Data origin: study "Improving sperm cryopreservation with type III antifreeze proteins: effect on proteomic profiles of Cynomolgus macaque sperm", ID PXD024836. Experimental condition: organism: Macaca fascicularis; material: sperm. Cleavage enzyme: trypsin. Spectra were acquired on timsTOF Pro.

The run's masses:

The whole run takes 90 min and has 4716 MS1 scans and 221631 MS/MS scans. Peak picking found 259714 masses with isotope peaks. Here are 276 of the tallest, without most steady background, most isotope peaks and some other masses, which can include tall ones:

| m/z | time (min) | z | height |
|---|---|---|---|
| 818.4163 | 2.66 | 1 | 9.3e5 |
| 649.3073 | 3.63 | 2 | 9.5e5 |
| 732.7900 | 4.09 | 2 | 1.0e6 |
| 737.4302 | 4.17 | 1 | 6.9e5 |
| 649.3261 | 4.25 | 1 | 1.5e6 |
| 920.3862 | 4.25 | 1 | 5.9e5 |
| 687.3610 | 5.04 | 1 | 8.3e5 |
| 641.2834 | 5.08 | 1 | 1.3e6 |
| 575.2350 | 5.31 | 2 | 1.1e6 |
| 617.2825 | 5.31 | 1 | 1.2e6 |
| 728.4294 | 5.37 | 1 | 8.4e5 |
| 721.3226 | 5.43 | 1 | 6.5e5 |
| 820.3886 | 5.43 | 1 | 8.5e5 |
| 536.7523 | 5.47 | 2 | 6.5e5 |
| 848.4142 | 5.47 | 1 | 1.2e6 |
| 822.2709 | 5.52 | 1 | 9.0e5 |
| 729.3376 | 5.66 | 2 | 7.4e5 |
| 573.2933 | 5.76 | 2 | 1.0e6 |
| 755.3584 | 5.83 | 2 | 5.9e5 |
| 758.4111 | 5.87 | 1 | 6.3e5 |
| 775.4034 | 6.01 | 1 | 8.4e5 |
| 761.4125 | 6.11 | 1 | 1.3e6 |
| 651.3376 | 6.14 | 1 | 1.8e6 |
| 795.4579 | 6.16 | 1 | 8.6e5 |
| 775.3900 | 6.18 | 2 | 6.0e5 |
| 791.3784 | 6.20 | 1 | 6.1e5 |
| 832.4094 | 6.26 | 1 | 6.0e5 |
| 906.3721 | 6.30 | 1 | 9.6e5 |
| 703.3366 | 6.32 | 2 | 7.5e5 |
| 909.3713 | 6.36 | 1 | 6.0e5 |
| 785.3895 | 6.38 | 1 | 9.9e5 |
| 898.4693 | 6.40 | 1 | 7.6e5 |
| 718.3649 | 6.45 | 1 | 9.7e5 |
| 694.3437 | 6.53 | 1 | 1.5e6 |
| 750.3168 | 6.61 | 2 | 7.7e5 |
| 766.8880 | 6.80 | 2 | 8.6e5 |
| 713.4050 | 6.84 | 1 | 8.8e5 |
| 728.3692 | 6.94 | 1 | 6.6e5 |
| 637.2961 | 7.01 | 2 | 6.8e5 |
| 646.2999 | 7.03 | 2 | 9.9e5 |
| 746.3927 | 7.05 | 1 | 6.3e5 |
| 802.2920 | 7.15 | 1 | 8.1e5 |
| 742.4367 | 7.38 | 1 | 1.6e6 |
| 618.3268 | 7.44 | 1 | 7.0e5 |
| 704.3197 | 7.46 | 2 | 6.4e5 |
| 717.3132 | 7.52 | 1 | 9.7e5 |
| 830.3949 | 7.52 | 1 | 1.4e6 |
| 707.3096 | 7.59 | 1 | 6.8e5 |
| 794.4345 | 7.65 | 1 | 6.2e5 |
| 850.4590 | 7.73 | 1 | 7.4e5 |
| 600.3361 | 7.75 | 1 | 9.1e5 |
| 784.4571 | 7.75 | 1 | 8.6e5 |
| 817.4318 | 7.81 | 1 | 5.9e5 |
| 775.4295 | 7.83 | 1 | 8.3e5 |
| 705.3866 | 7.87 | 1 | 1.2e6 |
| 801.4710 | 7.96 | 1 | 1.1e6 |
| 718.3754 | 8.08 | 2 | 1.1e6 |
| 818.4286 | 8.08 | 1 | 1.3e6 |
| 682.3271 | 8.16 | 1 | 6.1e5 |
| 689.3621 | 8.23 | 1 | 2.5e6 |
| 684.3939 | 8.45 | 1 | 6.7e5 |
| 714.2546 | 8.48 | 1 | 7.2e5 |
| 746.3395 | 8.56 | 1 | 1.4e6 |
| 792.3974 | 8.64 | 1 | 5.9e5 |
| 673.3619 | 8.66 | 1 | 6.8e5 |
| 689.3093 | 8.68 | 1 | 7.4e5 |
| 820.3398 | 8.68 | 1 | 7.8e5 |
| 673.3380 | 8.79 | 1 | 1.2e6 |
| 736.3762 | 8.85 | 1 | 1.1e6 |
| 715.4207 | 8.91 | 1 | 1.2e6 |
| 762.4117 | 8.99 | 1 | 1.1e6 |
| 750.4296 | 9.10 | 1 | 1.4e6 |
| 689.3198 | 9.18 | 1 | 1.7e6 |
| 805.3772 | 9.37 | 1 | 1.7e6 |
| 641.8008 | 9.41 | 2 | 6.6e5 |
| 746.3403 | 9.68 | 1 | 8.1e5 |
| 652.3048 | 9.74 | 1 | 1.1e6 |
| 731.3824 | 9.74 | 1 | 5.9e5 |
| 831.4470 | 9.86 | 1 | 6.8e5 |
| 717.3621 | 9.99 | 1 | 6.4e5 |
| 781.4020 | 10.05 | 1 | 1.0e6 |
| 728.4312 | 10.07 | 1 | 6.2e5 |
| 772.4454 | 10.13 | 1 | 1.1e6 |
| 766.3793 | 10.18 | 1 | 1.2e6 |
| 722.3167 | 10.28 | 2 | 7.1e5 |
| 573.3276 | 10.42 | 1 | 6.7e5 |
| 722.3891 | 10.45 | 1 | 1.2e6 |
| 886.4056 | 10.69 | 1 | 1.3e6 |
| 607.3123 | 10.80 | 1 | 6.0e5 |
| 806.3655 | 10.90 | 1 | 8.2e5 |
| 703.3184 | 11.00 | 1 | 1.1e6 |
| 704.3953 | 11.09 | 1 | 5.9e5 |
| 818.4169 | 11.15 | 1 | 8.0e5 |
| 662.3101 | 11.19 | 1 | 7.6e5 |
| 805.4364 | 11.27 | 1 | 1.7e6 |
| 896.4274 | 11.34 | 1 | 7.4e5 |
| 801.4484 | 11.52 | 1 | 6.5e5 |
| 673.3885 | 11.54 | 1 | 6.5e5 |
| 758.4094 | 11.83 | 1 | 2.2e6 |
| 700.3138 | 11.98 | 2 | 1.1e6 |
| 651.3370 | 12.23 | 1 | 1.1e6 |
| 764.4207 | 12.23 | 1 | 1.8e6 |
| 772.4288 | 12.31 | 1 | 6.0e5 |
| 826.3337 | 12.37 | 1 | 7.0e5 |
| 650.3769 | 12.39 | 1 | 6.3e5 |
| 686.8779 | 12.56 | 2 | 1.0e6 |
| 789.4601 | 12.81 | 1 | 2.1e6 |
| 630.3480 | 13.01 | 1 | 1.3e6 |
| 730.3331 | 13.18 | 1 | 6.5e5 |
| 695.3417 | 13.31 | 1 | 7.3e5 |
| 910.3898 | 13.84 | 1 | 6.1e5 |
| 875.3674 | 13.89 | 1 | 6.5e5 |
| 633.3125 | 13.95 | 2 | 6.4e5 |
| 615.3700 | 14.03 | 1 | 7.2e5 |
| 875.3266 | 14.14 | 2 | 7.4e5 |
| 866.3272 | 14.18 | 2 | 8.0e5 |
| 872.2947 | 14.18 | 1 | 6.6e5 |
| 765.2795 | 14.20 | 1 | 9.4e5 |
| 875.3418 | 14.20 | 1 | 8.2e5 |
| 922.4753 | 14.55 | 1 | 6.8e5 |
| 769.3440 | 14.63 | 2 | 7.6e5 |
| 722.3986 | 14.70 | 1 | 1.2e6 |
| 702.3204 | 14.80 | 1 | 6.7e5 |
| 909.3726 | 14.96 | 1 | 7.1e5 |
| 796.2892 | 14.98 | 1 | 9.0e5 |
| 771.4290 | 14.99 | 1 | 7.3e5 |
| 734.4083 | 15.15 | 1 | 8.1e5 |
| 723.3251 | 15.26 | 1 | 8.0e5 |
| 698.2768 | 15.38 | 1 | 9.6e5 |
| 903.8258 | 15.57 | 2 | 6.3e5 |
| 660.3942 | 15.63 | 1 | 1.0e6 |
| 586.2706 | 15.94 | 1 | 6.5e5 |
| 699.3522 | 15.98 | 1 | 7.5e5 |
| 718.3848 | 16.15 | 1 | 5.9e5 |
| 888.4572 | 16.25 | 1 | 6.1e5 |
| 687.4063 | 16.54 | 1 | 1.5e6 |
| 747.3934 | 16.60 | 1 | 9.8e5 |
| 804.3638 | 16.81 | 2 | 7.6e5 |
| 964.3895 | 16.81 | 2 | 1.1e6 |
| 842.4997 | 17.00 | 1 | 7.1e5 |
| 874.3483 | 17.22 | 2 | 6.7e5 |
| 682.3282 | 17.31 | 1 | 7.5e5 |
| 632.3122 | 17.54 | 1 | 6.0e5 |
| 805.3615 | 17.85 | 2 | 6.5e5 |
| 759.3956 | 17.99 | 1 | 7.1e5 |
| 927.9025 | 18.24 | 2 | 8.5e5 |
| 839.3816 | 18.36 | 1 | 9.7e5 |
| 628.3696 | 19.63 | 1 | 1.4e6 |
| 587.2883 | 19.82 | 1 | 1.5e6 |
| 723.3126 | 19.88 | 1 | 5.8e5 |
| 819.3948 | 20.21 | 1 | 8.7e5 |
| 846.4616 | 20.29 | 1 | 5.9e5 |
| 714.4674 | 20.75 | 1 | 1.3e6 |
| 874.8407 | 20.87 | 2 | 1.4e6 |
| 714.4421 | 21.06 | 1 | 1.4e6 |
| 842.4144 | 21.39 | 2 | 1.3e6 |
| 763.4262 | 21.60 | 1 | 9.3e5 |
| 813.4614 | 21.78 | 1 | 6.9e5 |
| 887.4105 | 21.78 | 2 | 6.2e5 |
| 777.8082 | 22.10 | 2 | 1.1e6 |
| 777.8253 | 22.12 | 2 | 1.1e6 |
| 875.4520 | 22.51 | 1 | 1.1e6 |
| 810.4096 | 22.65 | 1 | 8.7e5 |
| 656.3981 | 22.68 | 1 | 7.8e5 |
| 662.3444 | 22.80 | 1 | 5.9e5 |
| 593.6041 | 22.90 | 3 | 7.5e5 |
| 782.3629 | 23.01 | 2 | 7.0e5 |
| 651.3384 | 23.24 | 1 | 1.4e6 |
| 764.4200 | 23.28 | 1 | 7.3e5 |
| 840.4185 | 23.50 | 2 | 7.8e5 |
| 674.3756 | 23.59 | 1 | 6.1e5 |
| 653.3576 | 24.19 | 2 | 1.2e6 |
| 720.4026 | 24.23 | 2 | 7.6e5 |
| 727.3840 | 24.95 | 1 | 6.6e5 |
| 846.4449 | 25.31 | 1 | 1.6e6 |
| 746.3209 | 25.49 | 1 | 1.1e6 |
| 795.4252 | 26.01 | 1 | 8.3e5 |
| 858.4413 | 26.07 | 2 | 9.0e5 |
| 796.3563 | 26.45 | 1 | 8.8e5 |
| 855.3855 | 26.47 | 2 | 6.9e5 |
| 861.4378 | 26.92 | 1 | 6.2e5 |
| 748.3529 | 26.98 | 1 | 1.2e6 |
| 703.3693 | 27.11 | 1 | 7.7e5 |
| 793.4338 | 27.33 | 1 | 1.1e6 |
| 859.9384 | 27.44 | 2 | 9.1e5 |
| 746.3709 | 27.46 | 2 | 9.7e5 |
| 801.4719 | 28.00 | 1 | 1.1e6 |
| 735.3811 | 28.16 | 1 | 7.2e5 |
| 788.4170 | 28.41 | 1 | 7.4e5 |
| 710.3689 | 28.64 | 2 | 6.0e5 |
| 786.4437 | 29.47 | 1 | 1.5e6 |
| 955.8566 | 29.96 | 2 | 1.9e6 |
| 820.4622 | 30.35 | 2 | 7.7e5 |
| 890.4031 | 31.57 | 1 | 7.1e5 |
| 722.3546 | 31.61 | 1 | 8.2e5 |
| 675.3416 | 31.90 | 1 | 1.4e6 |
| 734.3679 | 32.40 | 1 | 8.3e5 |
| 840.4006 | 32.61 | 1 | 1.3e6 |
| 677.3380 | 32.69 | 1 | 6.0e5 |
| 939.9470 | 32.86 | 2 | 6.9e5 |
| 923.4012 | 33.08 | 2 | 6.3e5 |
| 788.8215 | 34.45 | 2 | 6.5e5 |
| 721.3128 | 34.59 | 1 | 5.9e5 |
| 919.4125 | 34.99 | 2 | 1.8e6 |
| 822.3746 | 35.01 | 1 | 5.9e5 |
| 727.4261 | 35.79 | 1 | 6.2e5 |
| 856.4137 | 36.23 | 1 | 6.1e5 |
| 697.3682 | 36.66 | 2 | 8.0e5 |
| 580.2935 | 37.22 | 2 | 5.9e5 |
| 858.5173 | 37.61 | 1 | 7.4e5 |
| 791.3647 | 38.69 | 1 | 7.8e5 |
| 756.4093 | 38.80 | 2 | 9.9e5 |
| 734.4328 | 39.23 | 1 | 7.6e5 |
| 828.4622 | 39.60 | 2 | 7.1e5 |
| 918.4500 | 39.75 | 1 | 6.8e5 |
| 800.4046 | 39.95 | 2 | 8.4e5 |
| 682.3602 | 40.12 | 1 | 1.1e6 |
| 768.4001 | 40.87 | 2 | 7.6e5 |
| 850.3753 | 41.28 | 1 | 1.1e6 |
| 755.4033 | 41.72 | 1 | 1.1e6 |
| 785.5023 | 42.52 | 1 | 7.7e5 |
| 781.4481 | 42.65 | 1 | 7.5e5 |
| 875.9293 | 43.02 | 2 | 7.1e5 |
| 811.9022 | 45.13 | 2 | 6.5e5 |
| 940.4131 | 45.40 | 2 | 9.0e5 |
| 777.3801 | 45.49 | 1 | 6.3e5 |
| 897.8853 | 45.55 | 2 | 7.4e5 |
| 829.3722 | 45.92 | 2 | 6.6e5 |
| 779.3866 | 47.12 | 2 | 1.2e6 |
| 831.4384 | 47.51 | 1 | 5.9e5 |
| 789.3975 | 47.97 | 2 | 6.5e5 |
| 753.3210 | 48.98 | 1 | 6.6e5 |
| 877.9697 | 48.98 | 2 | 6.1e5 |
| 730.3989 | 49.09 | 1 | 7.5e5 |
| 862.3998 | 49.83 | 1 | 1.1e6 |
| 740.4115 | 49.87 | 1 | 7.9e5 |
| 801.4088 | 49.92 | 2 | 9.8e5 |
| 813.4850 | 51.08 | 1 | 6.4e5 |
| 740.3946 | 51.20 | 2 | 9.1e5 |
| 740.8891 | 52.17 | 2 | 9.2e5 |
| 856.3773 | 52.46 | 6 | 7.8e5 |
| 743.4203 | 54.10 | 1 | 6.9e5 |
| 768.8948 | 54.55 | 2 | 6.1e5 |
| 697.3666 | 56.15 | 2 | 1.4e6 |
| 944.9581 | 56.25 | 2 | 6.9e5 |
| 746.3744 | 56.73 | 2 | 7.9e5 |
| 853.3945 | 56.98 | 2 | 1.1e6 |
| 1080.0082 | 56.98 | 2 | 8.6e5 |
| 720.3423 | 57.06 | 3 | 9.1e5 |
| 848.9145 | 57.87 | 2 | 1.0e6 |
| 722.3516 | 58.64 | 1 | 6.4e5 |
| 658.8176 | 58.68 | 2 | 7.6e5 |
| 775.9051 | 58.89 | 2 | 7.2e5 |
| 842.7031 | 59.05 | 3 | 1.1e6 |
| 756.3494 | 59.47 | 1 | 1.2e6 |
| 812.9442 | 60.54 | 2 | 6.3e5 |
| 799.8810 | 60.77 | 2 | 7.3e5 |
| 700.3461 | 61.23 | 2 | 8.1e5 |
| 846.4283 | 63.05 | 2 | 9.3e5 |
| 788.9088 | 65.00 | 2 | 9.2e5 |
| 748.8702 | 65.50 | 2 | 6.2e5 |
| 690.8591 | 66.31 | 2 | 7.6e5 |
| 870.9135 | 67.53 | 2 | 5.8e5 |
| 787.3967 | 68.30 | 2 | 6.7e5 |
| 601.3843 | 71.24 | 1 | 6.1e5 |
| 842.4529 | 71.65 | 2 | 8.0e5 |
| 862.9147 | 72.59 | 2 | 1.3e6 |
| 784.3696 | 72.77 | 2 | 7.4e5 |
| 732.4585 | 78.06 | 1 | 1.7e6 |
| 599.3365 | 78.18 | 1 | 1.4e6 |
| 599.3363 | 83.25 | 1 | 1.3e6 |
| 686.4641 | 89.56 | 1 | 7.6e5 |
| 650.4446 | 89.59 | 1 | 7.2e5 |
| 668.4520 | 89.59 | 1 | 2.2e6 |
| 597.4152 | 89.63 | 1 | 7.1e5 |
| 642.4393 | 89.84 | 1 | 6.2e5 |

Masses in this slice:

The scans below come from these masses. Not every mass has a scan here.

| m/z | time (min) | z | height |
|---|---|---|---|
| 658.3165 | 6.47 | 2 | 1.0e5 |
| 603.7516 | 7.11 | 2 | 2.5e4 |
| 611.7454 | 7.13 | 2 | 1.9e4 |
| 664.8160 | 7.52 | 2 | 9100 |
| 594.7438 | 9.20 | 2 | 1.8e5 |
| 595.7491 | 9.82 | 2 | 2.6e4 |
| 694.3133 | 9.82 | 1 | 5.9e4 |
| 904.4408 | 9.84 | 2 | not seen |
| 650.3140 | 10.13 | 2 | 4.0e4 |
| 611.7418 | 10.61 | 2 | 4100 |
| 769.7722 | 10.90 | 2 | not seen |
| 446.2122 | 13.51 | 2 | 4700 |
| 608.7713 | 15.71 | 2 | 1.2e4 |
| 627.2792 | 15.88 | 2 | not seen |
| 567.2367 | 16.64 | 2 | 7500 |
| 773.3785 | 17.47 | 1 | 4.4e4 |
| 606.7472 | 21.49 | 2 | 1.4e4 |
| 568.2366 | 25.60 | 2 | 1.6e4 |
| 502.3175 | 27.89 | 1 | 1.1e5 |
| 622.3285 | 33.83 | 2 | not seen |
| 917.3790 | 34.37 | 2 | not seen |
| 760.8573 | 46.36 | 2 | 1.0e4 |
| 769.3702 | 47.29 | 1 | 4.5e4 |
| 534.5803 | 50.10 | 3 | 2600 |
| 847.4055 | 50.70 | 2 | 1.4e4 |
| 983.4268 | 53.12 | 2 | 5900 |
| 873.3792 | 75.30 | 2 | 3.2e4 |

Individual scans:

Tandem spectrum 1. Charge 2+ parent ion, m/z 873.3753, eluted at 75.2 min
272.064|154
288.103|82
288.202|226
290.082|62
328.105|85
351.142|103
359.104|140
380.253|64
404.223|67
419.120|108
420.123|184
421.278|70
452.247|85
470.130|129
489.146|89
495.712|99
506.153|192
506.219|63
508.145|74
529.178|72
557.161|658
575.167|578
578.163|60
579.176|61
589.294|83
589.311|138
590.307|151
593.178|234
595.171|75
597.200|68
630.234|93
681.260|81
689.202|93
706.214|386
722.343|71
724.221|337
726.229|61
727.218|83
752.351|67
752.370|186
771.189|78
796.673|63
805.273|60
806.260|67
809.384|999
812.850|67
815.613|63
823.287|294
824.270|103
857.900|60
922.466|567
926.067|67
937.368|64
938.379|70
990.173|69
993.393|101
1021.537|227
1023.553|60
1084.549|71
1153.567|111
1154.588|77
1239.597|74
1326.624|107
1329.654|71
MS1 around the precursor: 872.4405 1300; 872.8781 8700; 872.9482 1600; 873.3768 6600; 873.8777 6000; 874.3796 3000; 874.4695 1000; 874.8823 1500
Peak assignments:
* 288.202 = y2
* 589.311 = y4
* 752.370 = y5
* 809.384 = y6
* 922.466 = y7
* 1021.537 = y8
* 1239.597 = y10
* 1326.624 = y11
* 420.123 = b3
* 824.270 = b7
* 937.368 = b8
* 489.146 = b4-H2O
* 806.260 = b7-H2O
* 938.379 = b8 iso1
Likeliest peptide: (+43.01)-SC(+57.02)ESSMVLGYWDIR (0.85)

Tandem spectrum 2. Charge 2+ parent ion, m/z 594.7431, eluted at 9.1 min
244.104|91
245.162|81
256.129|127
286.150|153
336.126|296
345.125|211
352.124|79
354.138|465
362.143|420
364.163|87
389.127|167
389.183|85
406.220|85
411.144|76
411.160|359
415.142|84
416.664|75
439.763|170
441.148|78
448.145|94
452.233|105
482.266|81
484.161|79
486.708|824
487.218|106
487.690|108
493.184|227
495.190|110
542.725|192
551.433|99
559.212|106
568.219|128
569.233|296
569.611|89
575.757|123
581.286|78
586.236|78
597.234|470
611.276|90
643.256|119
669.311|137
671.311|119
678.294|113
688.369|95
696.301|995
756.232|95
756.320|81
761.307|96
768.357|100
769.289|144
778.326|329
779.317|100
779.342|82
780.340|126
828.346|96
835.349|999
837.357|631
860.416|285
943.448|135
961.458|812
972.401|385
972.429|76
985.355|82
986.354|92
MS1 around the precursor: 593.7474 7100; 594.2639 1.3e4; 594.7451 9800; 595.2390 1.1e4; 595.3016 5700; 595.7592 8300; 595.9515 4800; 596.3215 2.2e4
Peak assignments: nothing assigned
Likeliest peptide: unidentified

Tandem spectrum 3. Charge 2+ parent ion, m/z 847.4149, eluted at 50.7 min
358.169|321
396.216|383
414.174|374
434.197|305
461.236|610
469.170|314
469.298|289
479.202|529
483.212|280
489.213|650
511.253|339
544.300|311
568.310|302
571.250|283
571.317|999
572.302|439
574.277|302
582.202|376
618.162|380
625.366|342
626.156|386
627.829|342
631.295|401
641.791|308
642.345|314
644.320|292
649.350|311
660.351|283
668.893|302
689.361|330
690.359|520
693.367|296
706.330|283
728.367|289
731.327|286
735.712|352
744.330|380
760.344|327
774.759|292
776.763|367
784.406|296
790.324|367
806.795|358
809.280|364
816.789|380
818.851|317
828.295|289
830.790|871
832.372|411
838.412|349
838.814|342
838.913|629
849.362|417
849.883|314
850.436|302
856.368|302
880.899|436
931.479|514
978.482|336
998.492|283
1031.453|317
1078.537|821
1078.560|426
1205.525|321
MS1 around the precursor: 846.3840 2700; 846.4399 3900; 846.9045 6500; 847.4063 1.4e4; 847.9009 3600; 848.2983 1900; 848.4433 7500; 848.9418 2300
Peak assignments:
* 689.361 = y7
* 931.479 = y9
* 1078.560 = y10
* 838.412 = precursor-H2O++
* 838.913 = precursor-NH3++
Likeliest peptide: LSDGSGVFEIAEASGVR (0.60)

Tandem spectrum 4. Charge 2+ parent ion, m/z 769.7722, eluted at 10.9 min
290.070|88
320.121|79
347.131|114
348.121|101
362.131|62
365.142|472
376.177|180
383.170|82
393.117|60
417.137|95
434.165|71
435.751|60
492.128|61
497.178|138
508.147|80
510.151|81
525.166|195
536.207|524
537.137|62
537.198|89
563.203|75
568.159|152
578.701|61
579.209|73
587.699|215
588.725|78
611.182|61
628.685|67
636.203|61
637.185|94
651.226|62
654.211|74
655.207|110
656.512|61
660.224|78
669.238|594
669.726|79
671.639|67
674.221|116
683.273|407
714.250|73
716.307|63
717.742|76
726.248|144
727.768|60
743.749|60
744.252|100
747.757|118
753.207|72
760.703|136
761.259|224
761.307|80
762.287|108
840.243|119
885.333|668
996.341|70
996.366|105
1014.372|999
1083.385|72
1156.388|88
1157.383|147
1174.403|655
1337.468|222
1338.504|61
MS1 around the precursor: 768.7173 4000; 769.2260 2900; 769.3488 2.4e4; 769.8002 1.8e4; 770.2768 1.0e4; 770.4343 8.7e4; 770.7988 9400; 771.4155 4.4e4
Peak assignments:
* 376.177 = y3
* 536.207 = y4
* 683.273 = y5
* 885.333 = y7
* 1014.372 = y8
* 1174.403 = y9
* 587.699 = y9++
* 1337.468 = y10
* 669.238 = y10++
* 726.248 = y11++
* 365.142 = b3
* 525.166 = b4
* 654.211 = b5
* 434.165 = y7-H2O++
* 996.366 = y8-H2O
* 1156.388 = y9-H2O
* 1157.383 = y9-NH3
* 578.701 = y9-H2O++
* 660.224 = y10-H2O++
* 717.742 = y11-NH3++
* 347.131 = b3-H2O
* 508.147 = b4-NH3
* 636.203 = b5-H2O
* 637.185 = b5-NH3
* 497.178 = a4
* 761.259 = precursor-NH3++
Likeliest peptide: SNYC(+57.02)EDSFC(+57.02)NDK (0.99)

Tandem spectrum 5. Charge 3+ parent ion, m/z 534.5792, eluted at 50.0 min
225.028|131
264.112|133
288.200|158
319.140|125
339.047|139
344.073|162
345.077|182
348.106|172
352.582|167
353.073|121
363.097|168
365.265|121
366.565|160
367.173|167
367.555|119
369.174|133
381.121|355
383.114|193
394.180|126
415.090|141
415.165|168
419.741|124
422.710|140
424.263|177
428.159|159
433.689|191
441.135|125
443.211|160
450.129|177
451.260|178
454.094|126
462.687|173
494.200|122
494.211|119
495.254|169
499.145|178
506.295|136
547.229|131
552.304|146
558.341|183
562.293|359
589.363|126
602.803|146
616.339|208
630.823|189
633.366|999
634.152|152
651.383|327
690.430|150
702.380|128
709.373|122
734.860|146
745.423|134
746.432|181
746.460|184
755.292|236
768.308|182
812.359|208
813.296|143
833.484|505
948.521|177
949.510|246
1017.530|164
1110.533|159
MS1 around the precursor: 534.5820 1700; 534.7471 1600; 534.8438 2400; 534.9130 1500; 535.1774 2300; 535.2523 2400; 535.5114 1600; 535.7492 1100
Peak assignments: nothing assigned
Likeliest peptide: not identified

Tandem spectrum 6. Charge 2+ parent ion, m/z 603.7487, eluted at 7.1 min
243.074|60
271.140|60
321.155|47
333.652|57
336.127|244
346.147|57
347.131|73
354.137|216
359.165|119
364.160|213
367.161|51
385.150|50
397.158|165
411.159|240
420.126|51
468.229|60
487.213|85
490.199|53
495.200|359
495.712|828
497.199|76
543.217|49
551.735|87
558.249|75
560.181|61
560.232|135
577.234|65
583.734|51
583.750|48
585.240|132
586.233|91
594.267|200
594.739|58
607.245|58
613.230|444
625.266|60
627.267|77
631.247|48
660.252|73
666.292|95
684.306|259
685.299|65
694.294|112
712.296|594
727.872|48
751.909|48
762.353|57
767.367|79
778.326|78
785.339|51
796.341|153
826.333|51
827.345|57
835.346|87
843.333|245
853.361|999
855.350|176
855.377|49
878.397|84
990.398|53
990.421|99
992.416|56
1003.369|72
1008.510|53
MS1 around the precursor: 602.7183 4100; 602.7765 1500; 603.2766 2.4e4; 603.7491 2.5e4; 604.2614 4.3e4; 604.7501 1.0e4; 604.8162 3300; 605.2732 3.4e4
Peak assignments:
* 364.160 = y3
* 495.200 = y4
* 594.267 = y5
* 796.341 = y6
* 853.361 = y7
* 990.421 = y8
* 495.712 = y8++
* 560.232 = y9++
* 354.137 = b3
* 411.159 = b4
* 613.230 = b5
* 712.296 = b6
* 843.333 = b7
* 1003.369 = b8
* 347.131 = y3-NH3
* 336.127 = b3-H2O
* 585.240 = a5
* 684.306 = a6
* 594.739 = precursor-H2O++
* 359.165 = int. GW(+15.99)V
* 397.158 = int. HGW(+15.99)
Likeliest peptide: SEHGW(+15.99)VMC(+57.02)GK (0.99)

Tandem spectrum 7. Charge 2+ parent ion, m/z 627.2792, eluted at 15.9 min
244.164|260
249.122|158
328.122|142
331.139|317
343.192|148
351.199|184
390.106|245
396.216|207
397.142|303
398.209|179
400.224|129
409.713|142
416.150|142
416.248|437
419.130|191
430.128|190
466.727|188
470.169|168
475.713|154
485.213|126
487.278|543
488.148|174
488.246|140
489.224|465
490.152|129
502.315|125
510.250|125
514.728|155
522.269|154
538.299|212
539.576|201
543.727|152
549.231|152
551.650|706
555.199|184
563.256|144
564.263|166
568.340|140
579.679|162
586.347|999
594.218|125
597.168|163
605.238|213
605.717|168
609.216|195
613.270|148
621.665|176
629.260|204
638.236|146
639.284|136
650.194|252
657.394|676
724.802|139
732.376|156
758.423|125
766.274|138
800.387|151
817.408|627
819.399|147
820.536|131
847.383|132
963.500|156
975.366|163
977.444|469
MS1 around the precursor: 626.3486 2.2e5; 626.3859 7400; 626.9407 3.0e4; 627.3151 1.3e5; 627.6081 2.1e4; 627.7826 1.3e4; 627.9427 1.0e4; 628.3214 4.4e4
Peak assignments:
* 244.164 = y2
* 416.248 = y4
* 487.278 = y5
* 586.347 = y6
* 657.394 = y7
* 817.408 = y8
* 977.444 = y9
* 489.224 = y9++
* 597.168 = b4
* 568.340 = y6-H2O
* 800.387 = y8-NH3
* 419.130 = b3-H2O
* 650.194 = b5-H2O
* 249.122 = a2
* 331.139 = int. C(+57.02)AV
* 343.192 = int. AVAT
Likeliest peptide: EFC(+57.02)C(+57.02)AVATAPK (0.99)

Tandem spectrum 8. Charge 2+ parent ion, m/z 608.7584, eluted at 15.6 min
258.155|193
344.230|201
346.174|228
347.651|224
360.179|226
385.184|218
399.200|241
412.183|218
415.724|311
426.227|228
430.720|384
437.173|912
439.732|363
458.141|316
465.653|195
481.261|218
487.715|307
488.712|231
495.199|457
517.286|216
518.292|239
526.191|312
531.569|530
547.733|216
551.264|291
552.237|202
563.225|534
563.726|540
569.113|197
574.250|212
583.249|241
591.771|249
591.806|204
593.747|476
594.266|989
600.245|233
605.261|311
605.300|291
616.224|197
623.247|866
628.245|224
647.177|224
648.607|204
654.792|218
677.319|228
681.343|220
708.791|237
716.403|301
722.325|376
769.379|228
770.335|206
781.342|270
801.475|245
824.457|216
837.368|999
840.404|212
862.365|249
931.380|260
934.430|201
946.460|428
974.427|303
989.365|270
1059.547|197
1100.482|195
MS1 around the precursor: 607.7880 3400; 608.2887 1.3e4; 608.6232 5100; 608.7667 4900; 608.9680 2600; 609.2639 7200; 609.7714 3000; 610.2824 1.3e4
Against scan 6, this peptide measures about 10.02 Da heavier. Recurring here: scan 6's y4 and y5. Moved by the same mass: that scan's b5 to 623.247, b6 to 722.325.
Peak assignments:
* 495.199 = y4
* 594.266 = y5
* 837.368 = y7
* 974.427 = y8
* 487.715 = y8++
* 552.237 = y9++
* 437.173 = b4
* 623.247 = b5
* 722.325 = b6
* 600.245 = precursor-NH3++
Likeliest peptide: (+26.02)-SEHGWVMC(+57.02)GK (0.85)

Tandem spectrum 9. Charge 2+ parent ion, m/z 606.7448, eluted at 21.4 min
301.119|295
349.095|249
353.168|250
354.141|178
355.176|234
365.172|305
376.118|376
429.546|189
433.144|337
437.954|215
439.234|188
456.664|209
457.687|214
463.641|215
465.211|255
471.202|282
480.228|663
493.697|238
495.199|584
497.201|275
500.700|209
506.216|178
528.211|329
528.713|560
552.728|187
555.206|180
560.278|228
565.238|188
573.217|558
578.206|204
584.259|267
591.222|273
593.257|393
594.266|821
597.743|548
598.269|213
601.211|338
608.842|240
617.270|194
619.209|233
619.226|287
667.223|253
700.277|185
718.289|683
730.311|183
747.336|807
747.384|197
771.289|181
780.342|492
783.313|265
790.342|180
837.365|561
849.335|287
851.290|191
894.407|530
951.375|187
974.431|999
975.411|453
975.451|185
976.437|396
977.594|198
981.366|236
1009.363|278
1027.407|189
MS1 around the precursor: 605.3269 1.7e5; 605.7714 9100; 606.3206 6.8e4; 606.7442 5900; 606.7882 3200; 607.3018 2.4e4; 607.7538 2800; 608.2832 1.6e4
Relative to scan 8, the neutral mass is about 4.03 Da lighter. Shared peaks include that scan's y4, y5, y7 and y8. Shifted by that mass: that scan's b4 to 433.144, b5 to 619.226, b6 to 718.289.
Peak assignments:
* 495.199 = y4
* 594.266 = y5
* 780.342 = y6
* 837.365 = y7
* 974.431 = y8
* 376.118 = b3
* 433.144 = b4
* 619.226 = b5
* 718.289 = b6
* 849.335 = b7
* 1009.363 = b8
* 601.211 = b5-H2O
* 700.277 = b6-H2O
* 591.222 = a5
* 981.366 = a8
* 597.743 = precursor-H2O++
Likeliest peptide: SEHGWVMC(+57.02)GK + a sodium ion in place of a proton (+21.982 Da) (site open) (0.90)

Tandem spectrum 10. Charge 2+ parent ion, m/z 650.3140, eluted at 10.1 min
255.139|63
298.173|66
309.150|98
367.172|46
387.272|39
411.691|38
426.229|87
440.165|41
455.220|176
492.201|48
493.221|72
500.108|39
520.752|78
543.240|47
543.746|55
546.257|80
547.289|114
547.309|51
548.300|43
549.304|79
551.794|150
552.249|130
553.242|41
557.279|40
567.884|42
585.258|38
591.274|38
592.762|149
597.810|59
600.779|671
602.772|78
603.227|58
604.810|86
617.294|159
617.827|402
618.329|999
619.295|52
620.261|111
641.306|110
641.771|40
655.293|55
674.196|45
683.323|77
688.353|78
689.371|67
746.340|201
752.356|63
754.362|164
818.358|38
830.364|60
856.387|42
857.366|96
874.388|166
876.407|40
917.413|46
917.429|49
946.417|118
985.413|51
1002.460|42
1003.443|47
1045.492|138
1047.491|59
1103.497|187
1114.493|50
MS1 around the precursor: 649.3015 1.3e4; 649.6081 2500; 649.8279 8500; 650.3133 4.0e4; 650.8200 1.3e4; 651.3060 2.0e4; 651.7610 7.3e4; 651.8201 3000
Peak assignments:
* 255.139 = y2
* 546.257 = y4
* 617.294 = y5
* 309.150 = y5++
* 746.340 = y6
* 874.388 = y7
* 1002.460 = y8
* 1103.497 = y9
* 552.249 = y9++
* 600.779 = y10++
* 298.173 = b3
* 426.229 = b4
* 683.323 = b6
* 754.362 = b7
* 917.429 = b8
* 1045.492 = b9
* 856.387 = y7-H2O
* 857.366 = y7-NH3
* 985.413 = y8-NH3
* 493.221 = y8-NH3++
* 543.240 = y9-H2O++
* 543.746 = y9-NH3++
* 641.306 = precursor-H2O++
* 455.220 = int. PTQQ
* 492.201 = int. QEAY
* 655.293 = int. PTQQEA
Likeliest peptide: VPTQQEAYQVH (0.99)

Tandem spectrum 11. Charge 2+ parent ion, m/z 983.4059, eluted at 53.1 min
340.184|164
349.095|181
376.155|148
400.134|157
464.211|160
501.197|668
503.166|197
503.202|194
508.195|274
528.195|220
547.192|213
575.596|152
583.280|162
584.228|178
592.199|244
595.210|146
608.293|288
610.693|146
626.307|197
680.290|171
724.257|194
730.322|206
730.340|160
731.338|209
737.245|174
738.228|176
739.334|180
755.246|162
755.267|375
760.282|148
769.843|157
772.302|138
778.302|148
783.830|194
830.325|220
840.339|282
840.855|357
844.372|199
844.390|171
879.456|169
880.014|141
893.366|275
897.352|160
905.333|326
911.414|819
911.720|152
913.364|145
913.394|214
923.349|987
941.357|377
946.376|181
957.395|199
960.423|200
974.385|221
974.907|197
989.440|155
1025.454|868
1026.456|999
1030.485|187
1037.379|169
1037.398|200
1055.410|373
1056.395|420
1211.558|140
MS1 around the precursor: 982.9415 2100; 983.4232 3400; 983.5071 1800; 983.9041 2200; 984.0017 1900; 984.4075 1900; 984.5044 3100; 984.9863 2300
Peak assignments:
* 501.197 = y4
* 911.414 = y8
* 1025.454 = y9
* 1211.558 = y11
* 592.199 = b5
* 755.267 = b6
* 941.357 = b8
* 1055.410 = b9
* 737.245 = b6-H2O
* 738.228 = b6-NH3
* 923.349 = b8-H2O
* 1037.398 = b9-H2O
* 913.364 = a8
* 974.385 = precursor-H2O++
* 974.907 = precursor-NH3++
* 340.184 = int. PEL
* 464.211 = int. YSVN
* 1026.456 = y9 iso1
Likeliest peptide: SC(+57.02)ESQYSVNPELATMSY (0.90)

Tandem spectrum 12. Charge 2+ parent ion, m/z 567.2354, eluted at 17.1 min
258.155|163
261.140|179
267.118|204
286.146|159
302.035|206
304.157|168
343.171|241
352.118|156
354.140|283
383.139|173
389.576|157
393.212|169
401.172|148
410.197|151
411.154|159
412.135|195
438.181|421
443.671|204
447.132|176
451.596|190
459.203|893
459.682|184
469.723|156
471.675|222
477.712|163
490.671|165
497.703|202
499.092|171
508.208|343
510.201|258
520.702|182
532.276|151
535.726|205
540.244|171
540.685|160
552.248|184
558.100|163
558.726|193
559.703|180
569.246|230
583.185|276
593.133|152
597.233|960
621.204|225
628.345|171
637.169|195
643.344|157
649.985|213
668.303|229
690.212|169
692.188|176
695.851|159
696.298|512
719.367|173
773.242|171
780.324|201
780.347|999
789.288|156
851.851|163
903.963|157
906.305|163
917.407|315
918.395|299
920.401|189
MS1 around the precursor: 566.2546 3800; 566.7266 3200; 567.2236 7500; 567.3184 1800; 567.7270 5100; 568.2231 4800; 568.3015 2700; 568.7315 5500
Peak assignments:
* 438.181 = y4
* 780.347 = y7
* 917.407 = y8
* 459.203 = y8++
* 354.140 = b3
* 411.154 = b4
* 597.233 = b5
* 696.298 = b6
* 569.246 = a5
* 558.726 = precursor-NH3++
* 343.171 = int. GWV
Likeliest peptide: SEHGWVMCGK (0.30)

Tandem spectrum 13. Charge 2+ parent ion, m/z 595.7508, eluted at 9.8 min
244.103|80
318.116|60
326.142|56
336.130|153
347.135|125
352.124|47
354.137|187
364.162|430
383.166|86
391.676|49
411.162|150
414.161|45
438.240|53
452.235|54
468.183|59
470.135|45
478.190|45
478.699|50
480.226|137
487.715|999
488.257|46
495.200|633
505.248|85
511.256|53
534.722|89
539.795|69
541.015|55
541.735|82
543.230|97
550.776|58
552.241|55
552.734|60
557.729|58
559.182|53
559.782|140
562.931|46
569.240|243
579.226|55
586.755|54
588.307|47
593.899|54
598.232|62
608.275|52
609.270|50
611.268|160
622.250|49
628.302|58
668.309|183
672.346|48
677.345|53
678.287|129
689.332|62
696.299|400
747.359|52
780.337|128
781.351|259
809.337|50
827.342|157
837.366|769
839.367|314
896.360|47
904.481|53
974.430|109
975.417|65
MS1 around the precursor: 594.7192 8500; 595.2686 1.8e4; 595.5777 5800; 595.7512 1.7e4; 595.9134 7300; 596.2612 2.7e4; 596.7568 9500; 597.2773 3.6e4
Against scan 6, the neutral mass is about 16.00 Da lighter. Recurring here: that scan's b3, b4, y3 and y4. Moved by the same mass: scan 6's b6 to 696.299, b7 to 827.342, y6 to 780.337, y7 to 837.366, y8 to 974.430.
Peak assignments:
* 364.162 = y3
* 495.200 = y4
* 780.337 = y6
* 837.366 = y7
* 974.430 = y8
* 487.715 = y8++
* 552.241 = y9++
* 354.137 = b3
* 411.162 = b4
* 696.299 = b6
* 827.342 = b7
* 347.135 = y3-NH3
* 543.230 = y9-H2O++
* 336.130 = b3-H2O
* 579.226 = b5-H2O
* 678.287 = b6-H2O
* 809.337 = b7-H2O
* 326.142 = a3
* 383.166 = a4
* 668.309 = a6
* 586.755 = precursor-H2O++
* 244.103 = int. GW
Likeliest peptide: SEHGWVMC(+57.02)GK (0.99)

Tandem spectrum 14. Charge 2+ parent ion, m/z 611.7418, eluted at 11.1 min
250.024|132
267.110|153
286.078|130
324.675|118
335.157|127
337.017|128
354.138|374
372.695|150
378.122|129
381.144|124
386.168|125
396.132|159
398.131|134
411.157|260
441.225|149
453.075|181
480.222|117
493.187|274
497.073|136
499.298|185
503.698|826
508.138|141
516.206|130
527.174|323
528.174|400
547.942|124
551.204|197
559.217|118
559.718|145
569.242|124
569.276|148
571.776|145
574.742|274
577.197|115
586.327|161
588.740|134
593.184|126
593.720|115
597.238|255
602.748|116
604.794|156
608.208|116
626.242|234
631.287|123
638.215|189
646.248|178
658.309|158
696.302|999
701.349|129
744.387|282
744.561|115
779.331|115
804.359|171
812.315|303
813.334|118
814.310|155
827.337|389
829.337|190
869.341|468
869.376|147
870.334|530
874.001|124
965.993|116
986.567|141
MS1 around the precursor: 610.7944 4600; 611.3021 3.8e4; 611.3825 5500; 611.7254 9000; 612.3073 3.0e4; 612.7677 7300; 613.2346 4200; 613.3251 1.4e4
Peak assignments: nothing assigned
Likeliest peptide: unassigned

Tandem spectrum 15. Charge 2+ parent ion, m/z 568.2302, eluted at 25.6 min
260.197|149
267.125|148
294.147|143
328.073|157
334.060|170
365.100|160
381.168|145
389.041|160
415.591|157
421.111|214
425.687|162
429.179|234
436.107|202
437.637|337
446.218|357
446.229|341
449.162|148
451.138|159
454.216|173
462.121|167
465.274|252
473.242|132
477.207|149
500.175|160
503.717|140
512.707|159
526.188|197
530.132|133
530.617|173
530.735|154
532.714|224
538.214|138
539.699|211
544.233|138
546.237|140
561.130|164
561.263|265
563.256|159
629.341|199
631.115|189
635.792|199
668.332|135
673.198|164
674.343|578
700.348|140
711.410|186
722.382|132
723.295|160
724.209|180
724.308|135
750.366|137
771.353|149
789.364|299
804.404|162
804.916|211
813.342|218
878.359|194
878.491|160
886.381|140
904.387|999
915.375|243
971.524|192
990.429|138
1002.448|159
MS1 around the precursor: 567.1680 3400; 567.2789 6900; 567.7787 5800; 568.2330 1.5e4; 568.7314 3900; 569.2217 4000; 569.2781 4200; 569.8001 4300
Peak assignments:
* 446.229 = y4
* 561.263 = y5
* 674.343 = y6
* 789.364 = y7
* 904.387 = y8
* 532.714 = y9++
* 462.121 = b4
* 544.233 = y5-NH3
* 771.353 = y7-H2O
* 886.381 = y8-H2O
Likeliest peptide: AC(+57.02)DDLDEAAR (0.99)

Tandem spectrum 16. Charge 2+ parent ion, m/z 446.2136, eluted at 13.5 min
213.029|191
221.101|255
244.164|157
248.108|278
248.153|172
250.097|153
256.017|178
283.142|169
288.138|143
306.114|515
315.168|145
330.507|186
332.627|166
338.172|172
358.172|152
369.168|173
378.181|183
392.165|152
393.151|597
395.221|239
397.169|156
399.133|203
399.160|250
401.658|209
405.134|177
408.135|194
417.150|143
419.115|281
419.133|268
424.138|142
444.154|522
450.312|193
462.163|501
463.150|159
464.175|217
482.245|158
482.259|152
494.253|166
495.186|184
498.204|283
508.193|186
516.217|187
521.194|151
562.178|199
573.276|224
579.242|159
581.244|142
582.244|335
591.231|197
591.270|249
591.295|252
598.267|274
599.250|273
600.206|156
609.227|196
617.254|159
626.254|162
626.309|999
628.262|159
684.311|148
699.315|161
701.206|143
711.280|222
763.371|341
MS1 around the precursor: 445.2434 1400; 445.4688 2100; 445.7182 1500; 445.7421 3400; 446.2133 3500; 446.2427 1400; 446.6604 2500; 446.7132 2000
Peak assignments:
* 395.221 = y3
* 482.259 = y4
* 626.309 = y6
* 763.371 = y7
* 306.114 = b3-NH3
* 392.165 = b4-H2O
* 393.151 = b4-NH3
Likeliest peptide: QHGSSFTK (0.95)

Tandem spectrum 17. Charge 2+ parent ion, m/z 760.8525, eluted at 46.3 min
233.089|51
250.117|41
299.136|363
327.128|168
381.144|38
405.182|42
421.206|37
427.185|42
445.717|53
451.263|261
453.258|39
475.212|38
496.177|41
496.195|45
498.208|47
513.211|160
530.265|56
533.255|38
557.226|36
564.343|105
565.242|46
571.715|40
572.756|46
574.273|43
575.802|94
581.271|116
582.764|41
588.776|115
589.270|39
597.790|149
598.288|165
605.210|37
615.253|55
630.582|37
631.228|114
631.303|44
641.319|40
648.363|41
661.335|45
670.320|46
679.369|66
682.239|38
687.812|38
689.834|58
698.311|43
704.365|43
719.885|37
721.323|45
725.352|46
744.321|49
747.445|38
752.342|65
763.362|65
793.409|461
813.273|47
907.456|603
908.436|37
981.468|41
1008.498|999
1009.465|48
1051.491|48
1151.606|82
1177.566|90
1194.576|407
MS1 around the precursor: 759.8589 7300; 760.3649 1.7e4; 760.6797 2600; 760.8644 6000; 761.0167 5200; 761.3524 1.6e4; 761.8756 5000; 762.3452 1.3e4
Peak assignments:
* 451.263 = y3
* 564.343 = y4
* 679.369 = y5
* 793.409 = y6
* 907.456 = y7
* 1008.498 = y8
* 1194.576 = y9
* 597.790 = y9++
* 327.128 = b2
* 513.211 = b3
* 445.717 = y7-NH3++
* 670.320 = y10-H2O++
* 299.136 = a2
* 752.342 = precursor-NH3++
* 598.288 = y9++ iso1
Likeliest peptide: YYWTNNDLYIR (0.99)

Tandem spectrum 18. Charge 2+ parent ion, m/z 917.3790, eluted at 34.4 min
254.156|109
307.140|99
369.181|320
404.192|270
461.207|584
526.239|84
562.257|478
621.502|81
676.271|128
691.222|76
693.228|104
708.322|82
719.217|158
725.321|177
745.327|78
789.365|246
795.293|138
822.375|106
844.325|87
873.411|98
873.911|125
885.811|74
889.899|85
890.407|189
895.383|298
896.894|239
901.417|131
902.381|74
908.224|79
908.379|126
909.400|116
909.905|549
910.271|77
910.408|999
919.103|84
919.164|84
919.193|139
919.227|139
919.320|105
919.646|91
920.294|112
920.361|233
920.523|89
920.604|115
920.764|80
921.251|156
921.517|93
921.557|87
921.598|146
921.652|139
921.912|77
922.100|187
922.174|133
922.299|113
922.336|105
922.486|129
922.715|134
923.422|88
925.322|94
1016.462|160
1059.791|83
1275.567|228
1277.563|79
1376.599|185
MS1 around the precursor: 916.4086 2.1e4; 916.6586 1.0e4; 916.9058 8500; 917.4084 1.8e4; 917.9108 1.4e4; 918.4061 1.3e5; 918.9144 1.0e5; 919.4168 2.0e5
Peak assignments:
* 1016.462 = y10
* 719.217 = b5
* 844.325 = b15++
* 908.379 = precursor-H2O++
Likeliest peptide: PC(+57.02)C(+57.02)DWVGDEGAGHFVK (0.50)

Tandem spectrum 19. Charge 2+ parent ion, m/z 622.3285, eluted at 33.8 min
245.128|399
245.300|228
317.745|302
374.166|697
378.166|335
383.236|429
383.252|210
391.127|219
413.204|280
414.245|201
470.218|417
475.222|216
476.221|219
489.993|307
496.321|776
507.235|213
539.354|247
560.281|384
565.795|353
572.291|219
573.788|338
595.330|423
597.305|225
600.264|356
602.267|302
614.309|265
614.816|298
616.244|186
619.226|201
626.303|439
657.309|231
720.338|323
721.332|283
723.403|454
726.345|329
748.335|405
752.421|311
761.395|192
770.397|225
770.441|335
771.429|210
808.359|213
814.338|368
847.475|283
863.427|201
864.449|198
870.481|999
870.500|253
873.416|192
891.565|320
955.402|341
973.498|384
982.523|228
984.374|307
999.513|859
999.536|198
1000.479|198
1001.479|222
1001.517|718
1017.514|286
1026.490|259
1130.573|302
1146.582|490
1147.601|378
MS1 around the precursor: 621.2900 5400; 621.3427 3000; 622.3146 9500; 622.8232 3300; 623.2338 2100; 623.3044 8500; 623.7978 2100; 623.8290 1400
Peak assignments:
* 383.236 = y3
* 496.321 = y4
* 870.481 = y7
* 999.536 = y8
* 1146.582 = y9
* 573.788 = y9++
* 245.128 = b2
* 374.166 = b3
* 475.222 = b4
* 748.335 = b6
* 752.421 = y6-NH3
* 720.338 = a6
* 378.166 = int. FET
* 391.127 = int. ETC(+57.02)
Likeliest peptide: PFETC(+57.02)LLHVK (0.90)

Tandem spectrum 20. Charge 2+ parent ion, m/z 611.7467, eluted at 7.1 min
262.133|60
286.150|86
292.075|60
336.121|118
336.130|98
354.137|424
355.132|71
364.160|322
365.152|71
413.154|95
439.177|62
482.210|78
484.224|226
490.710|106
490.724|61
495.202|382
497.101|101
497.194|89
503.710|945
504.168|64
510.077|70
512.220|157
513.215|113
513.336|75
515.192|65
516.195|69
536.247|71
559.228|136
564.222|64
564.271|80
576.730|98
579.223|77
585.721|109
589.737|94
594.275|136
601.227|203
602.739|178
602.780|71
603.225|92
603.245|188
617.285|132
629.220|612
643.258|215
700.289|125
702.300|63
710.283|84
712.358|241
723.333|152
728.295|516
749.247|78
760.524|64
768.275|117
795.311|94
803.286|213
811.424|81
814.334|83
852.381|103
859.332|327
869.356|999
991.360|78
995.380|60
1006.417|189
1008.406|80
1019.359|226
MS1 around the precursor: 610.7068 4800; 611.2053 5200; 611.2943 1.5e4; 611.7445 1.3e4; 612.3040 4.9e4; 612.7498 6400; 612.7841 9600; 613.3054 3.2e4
Relative to scan 13, the neutral mass is about 31.99 Da heavier. Recurring here: scan 13's b3, y3 and y4. Moved by the same mass, divided by the ion's charge: scan 13's b6 to 728.295, b7 to 859.332, y7 to 869.356, y8 to 1006.417, y8++ to 503.710.
Peak assignments:
* 364.160 = y3
* 495.202 = y4
* 594.275 = y5
* 869.356 = y7
* 1006.417 = y8
* 503.710 = y8++
* 354.137 = b3
* 629.220 = b5
* 728.295 = b6
* 859.332 = b7
* 1019.359 = b8
* 795.311 = y6-NH3
* 559.228 = y9-H2O++
* 336.130 = b3-H2O
* 710.283 = b6-H2O
* 601.227 = a5
* 602.739 = precursor-H2O++
* 603.225 = precursor-NH3++
* 292.075 = int. MC(+57.02)
* 413.154 = int. HGW(+31.99)
* 512.220 = int. HGW(+31.99)V
* 603.245 = precursor-H2O++ iso1
Likeliest peptide: SEHGW(+31.99)VMC(+57.02)GK (0.90)

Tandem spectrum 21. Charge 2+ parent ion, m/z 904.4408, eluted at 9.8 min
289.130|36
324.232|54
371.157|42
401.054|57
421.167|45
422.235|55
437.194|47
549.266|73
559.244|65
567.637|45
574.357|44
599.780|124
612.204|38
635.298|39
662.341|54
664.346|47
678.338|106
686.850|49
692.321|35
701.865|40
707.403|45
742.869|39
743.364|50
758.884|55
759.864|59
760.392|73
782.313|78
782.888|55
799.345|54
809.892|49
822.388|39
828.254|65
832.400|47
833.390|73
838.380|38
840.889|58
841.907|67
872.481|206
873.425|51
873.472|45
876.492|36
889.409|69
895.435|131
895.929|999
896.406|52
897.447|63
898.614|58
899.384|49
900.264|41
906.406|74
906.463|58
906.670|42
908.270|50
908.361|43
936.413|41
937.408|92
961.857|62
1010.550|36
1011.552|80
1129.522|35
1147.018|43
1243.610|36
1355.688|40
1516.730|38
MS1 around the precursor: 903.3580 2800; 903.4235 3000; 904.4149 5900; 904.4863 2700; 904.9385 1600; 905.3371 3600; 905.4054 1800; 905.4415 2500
Peak assignments:
* 549.266 = y4
* 662.341 = y5
* 872.481 = y7
* 701.865 = y11++
* 758.884 = y12++
* 799.345 = b6
* 936.413 = b7
* 686.850 = b11++
* 289.130 = y2-H2O
* 782.313 = b6-NH3
* 1129.522 = b9-NH3
* 1355.688 = b11-NH3
* 678.338 = b11-NH3++
* 742.869 = b12-NH3++
* 822.388 = b13-H2O++
* 895.435 = precursor-H2O++
* 895.929 = precursor-NH3++
* 743.364 = b12-NH3++ iso1
Likeliest peptide: QYNQQHHPLLLEC(+57.02)K (0.80)

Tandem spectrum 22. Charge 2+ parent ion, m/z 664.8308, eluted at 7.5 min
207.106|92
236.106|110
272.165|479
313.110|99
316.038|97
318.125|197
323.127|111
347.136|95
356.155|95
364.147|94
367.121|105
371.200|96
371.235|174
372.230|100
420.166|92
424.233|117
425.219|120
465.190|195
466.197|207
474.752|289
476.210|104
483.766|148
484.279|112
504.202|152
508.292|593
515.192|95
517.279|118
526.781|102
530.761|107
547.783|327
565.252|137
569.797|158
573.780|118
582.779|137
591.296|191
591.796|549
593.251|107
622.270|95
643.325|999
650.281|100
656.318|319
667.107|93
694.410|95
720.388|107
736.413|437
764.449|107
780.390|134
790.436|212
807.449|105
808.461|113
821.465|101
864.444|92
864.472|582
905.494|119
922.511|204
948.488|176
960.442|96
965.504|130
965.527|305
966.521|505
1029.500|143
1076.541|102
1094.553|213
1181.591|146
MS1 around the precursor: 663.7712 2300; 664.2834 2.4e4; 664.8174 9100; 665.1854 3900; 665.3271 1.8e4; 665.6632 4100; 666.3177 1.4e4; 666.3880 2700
Peak assignments:
* 272.165 = y2
* 371.235 = y3
* 508.292 = y4
* 807.449 = y7
* 864.472 = y8
* 965.527 = y9
* 1094.553 = y10
* 547.783 = y10++
* 1181.591 = y11
* 591.296 = y11++
* 364.147 = b3
* 465.190 = b4
* 948.488 = y9-NH3
* 474.752 = y9-NH3++
* 1076.541 = y10-H2O
* 582.779 = y11-NH3++
* 504.202 = b5-H2O
* 656.318 = precursor-NH3++
* 318.125 = int. SET
Likeliest peptide: FSETGNGKHVPR (0.99)

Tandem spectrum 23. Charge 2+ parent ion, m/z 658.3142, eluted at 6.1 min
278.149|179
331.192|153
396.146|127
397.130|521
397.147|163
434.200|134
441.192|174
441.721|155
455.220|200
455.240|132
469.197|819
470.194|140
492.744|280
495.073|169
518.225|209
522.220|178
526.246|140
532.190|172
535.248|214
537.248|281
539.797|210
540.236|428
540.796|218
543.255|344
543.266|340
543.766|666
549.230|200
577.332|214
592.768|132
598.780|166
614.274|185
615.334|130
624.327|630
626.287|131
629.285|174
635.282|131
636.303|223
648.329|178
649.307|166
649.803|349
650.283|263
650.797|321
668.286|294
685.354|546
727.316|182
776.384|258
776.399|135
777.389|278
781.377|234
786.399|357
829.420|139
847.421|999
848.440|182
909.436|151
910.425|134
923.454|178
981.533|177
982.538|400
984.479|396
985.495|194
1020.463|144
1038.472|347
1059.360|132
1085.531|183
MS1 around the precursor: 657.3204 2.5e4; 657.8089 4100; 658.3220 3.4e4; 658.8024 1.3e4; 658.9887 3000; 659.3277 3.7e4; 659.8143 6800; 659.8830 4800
Peak assignments:
* 278.149 = y2
* 535.248 = y4
* 648.329 = y5
* 776.399 = y6
* 847.421 = y7
* 984.479 = y8
* 492.744 = y8++
* 1085.531 = y9
* 543.266 = y9++
* 469.197 = b4
* 540.236 = b5
* 668.286 = b6
* 781.377 = b7
* 909.436 = b8
* 455.220 = b8++
* 1038.472 = b9
* 518.225 = y4-NH3
* 829.420 = y7-H2O
* 598.780 = y10-H2O++
* 522.220 = b5-H2O
* 650.283 = b6-H2O
* 1020.463 = b9-H2O
* 649.307 = precursor-H2O++
* 649.803 = precursor-NH3++
Likeliest peptide: TETHAQLQEMK (0.99)

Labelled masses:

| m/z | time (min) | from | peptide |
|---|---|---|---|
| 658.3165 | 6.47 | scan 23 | TETHAQLQEMK |
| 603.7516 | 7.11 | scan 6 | SEHGW(+15.99)VMC(+57.02)GK |
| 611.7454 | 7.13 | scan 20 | SEHGW(+31.99)VMC(+57.02)GK |
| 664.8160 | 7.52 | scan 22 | FSETGNGKHVPR |
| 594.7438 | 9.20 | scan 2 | not assigned |
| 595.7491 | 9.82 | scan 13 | SEHGWVMC(+57.02)GK |
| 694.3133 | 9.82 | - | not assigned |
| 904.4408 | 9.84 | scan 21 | QYNQQHHPLLLEC(+57.02)K (uncertain) |
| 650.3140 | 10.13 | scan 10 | VPTQQEAYQVH |
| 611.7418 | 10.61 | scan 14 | not assigned |
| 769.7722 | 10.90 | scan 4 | SNYC(+57.02)EDSFC(+57.02)NDK |
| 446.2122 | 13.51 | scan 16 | QHGSSFTK |
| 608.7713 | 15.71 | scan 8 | (+26.02)-SEHGWVMC(+57.02)GK |
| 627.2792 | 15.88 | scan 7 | EFC(+57.02)C(+57.02)AVATAPK |
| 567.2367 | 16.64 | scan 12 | SEHGWVMCGK (only a guess) |
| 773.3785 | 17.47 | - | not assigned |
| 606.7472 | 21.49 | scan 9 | SEHGWVMC(+57.02)GK, carrying a sodium ion in place of a proton (+21.982 Da) at an undetermined site |
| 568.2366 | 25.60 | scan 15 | AC(+57.02)DDLDEAAR |
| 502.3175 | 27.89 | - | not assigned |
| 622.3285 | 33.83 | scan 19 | PFETC(+57.02)LLHVK |
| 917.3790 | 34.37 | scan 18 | PC(+57.02)C(+57.02)DWVGDEGAGHFVK (uncertain) |
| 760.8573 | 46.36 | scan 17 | YYWTNNDLYIR |
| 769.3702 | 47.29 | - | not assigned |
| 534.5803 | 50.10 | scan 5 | not assigned |
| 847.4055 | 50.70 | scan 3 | LSDGSGVFEIAEASGVR (uncertain) |
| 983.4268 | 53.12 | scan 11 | SC(+57.02)ESQYSVNPELATMSY |
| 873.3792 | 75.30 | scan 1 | (+43.01)-SC(+57.02)ESSMVLGYWDIR |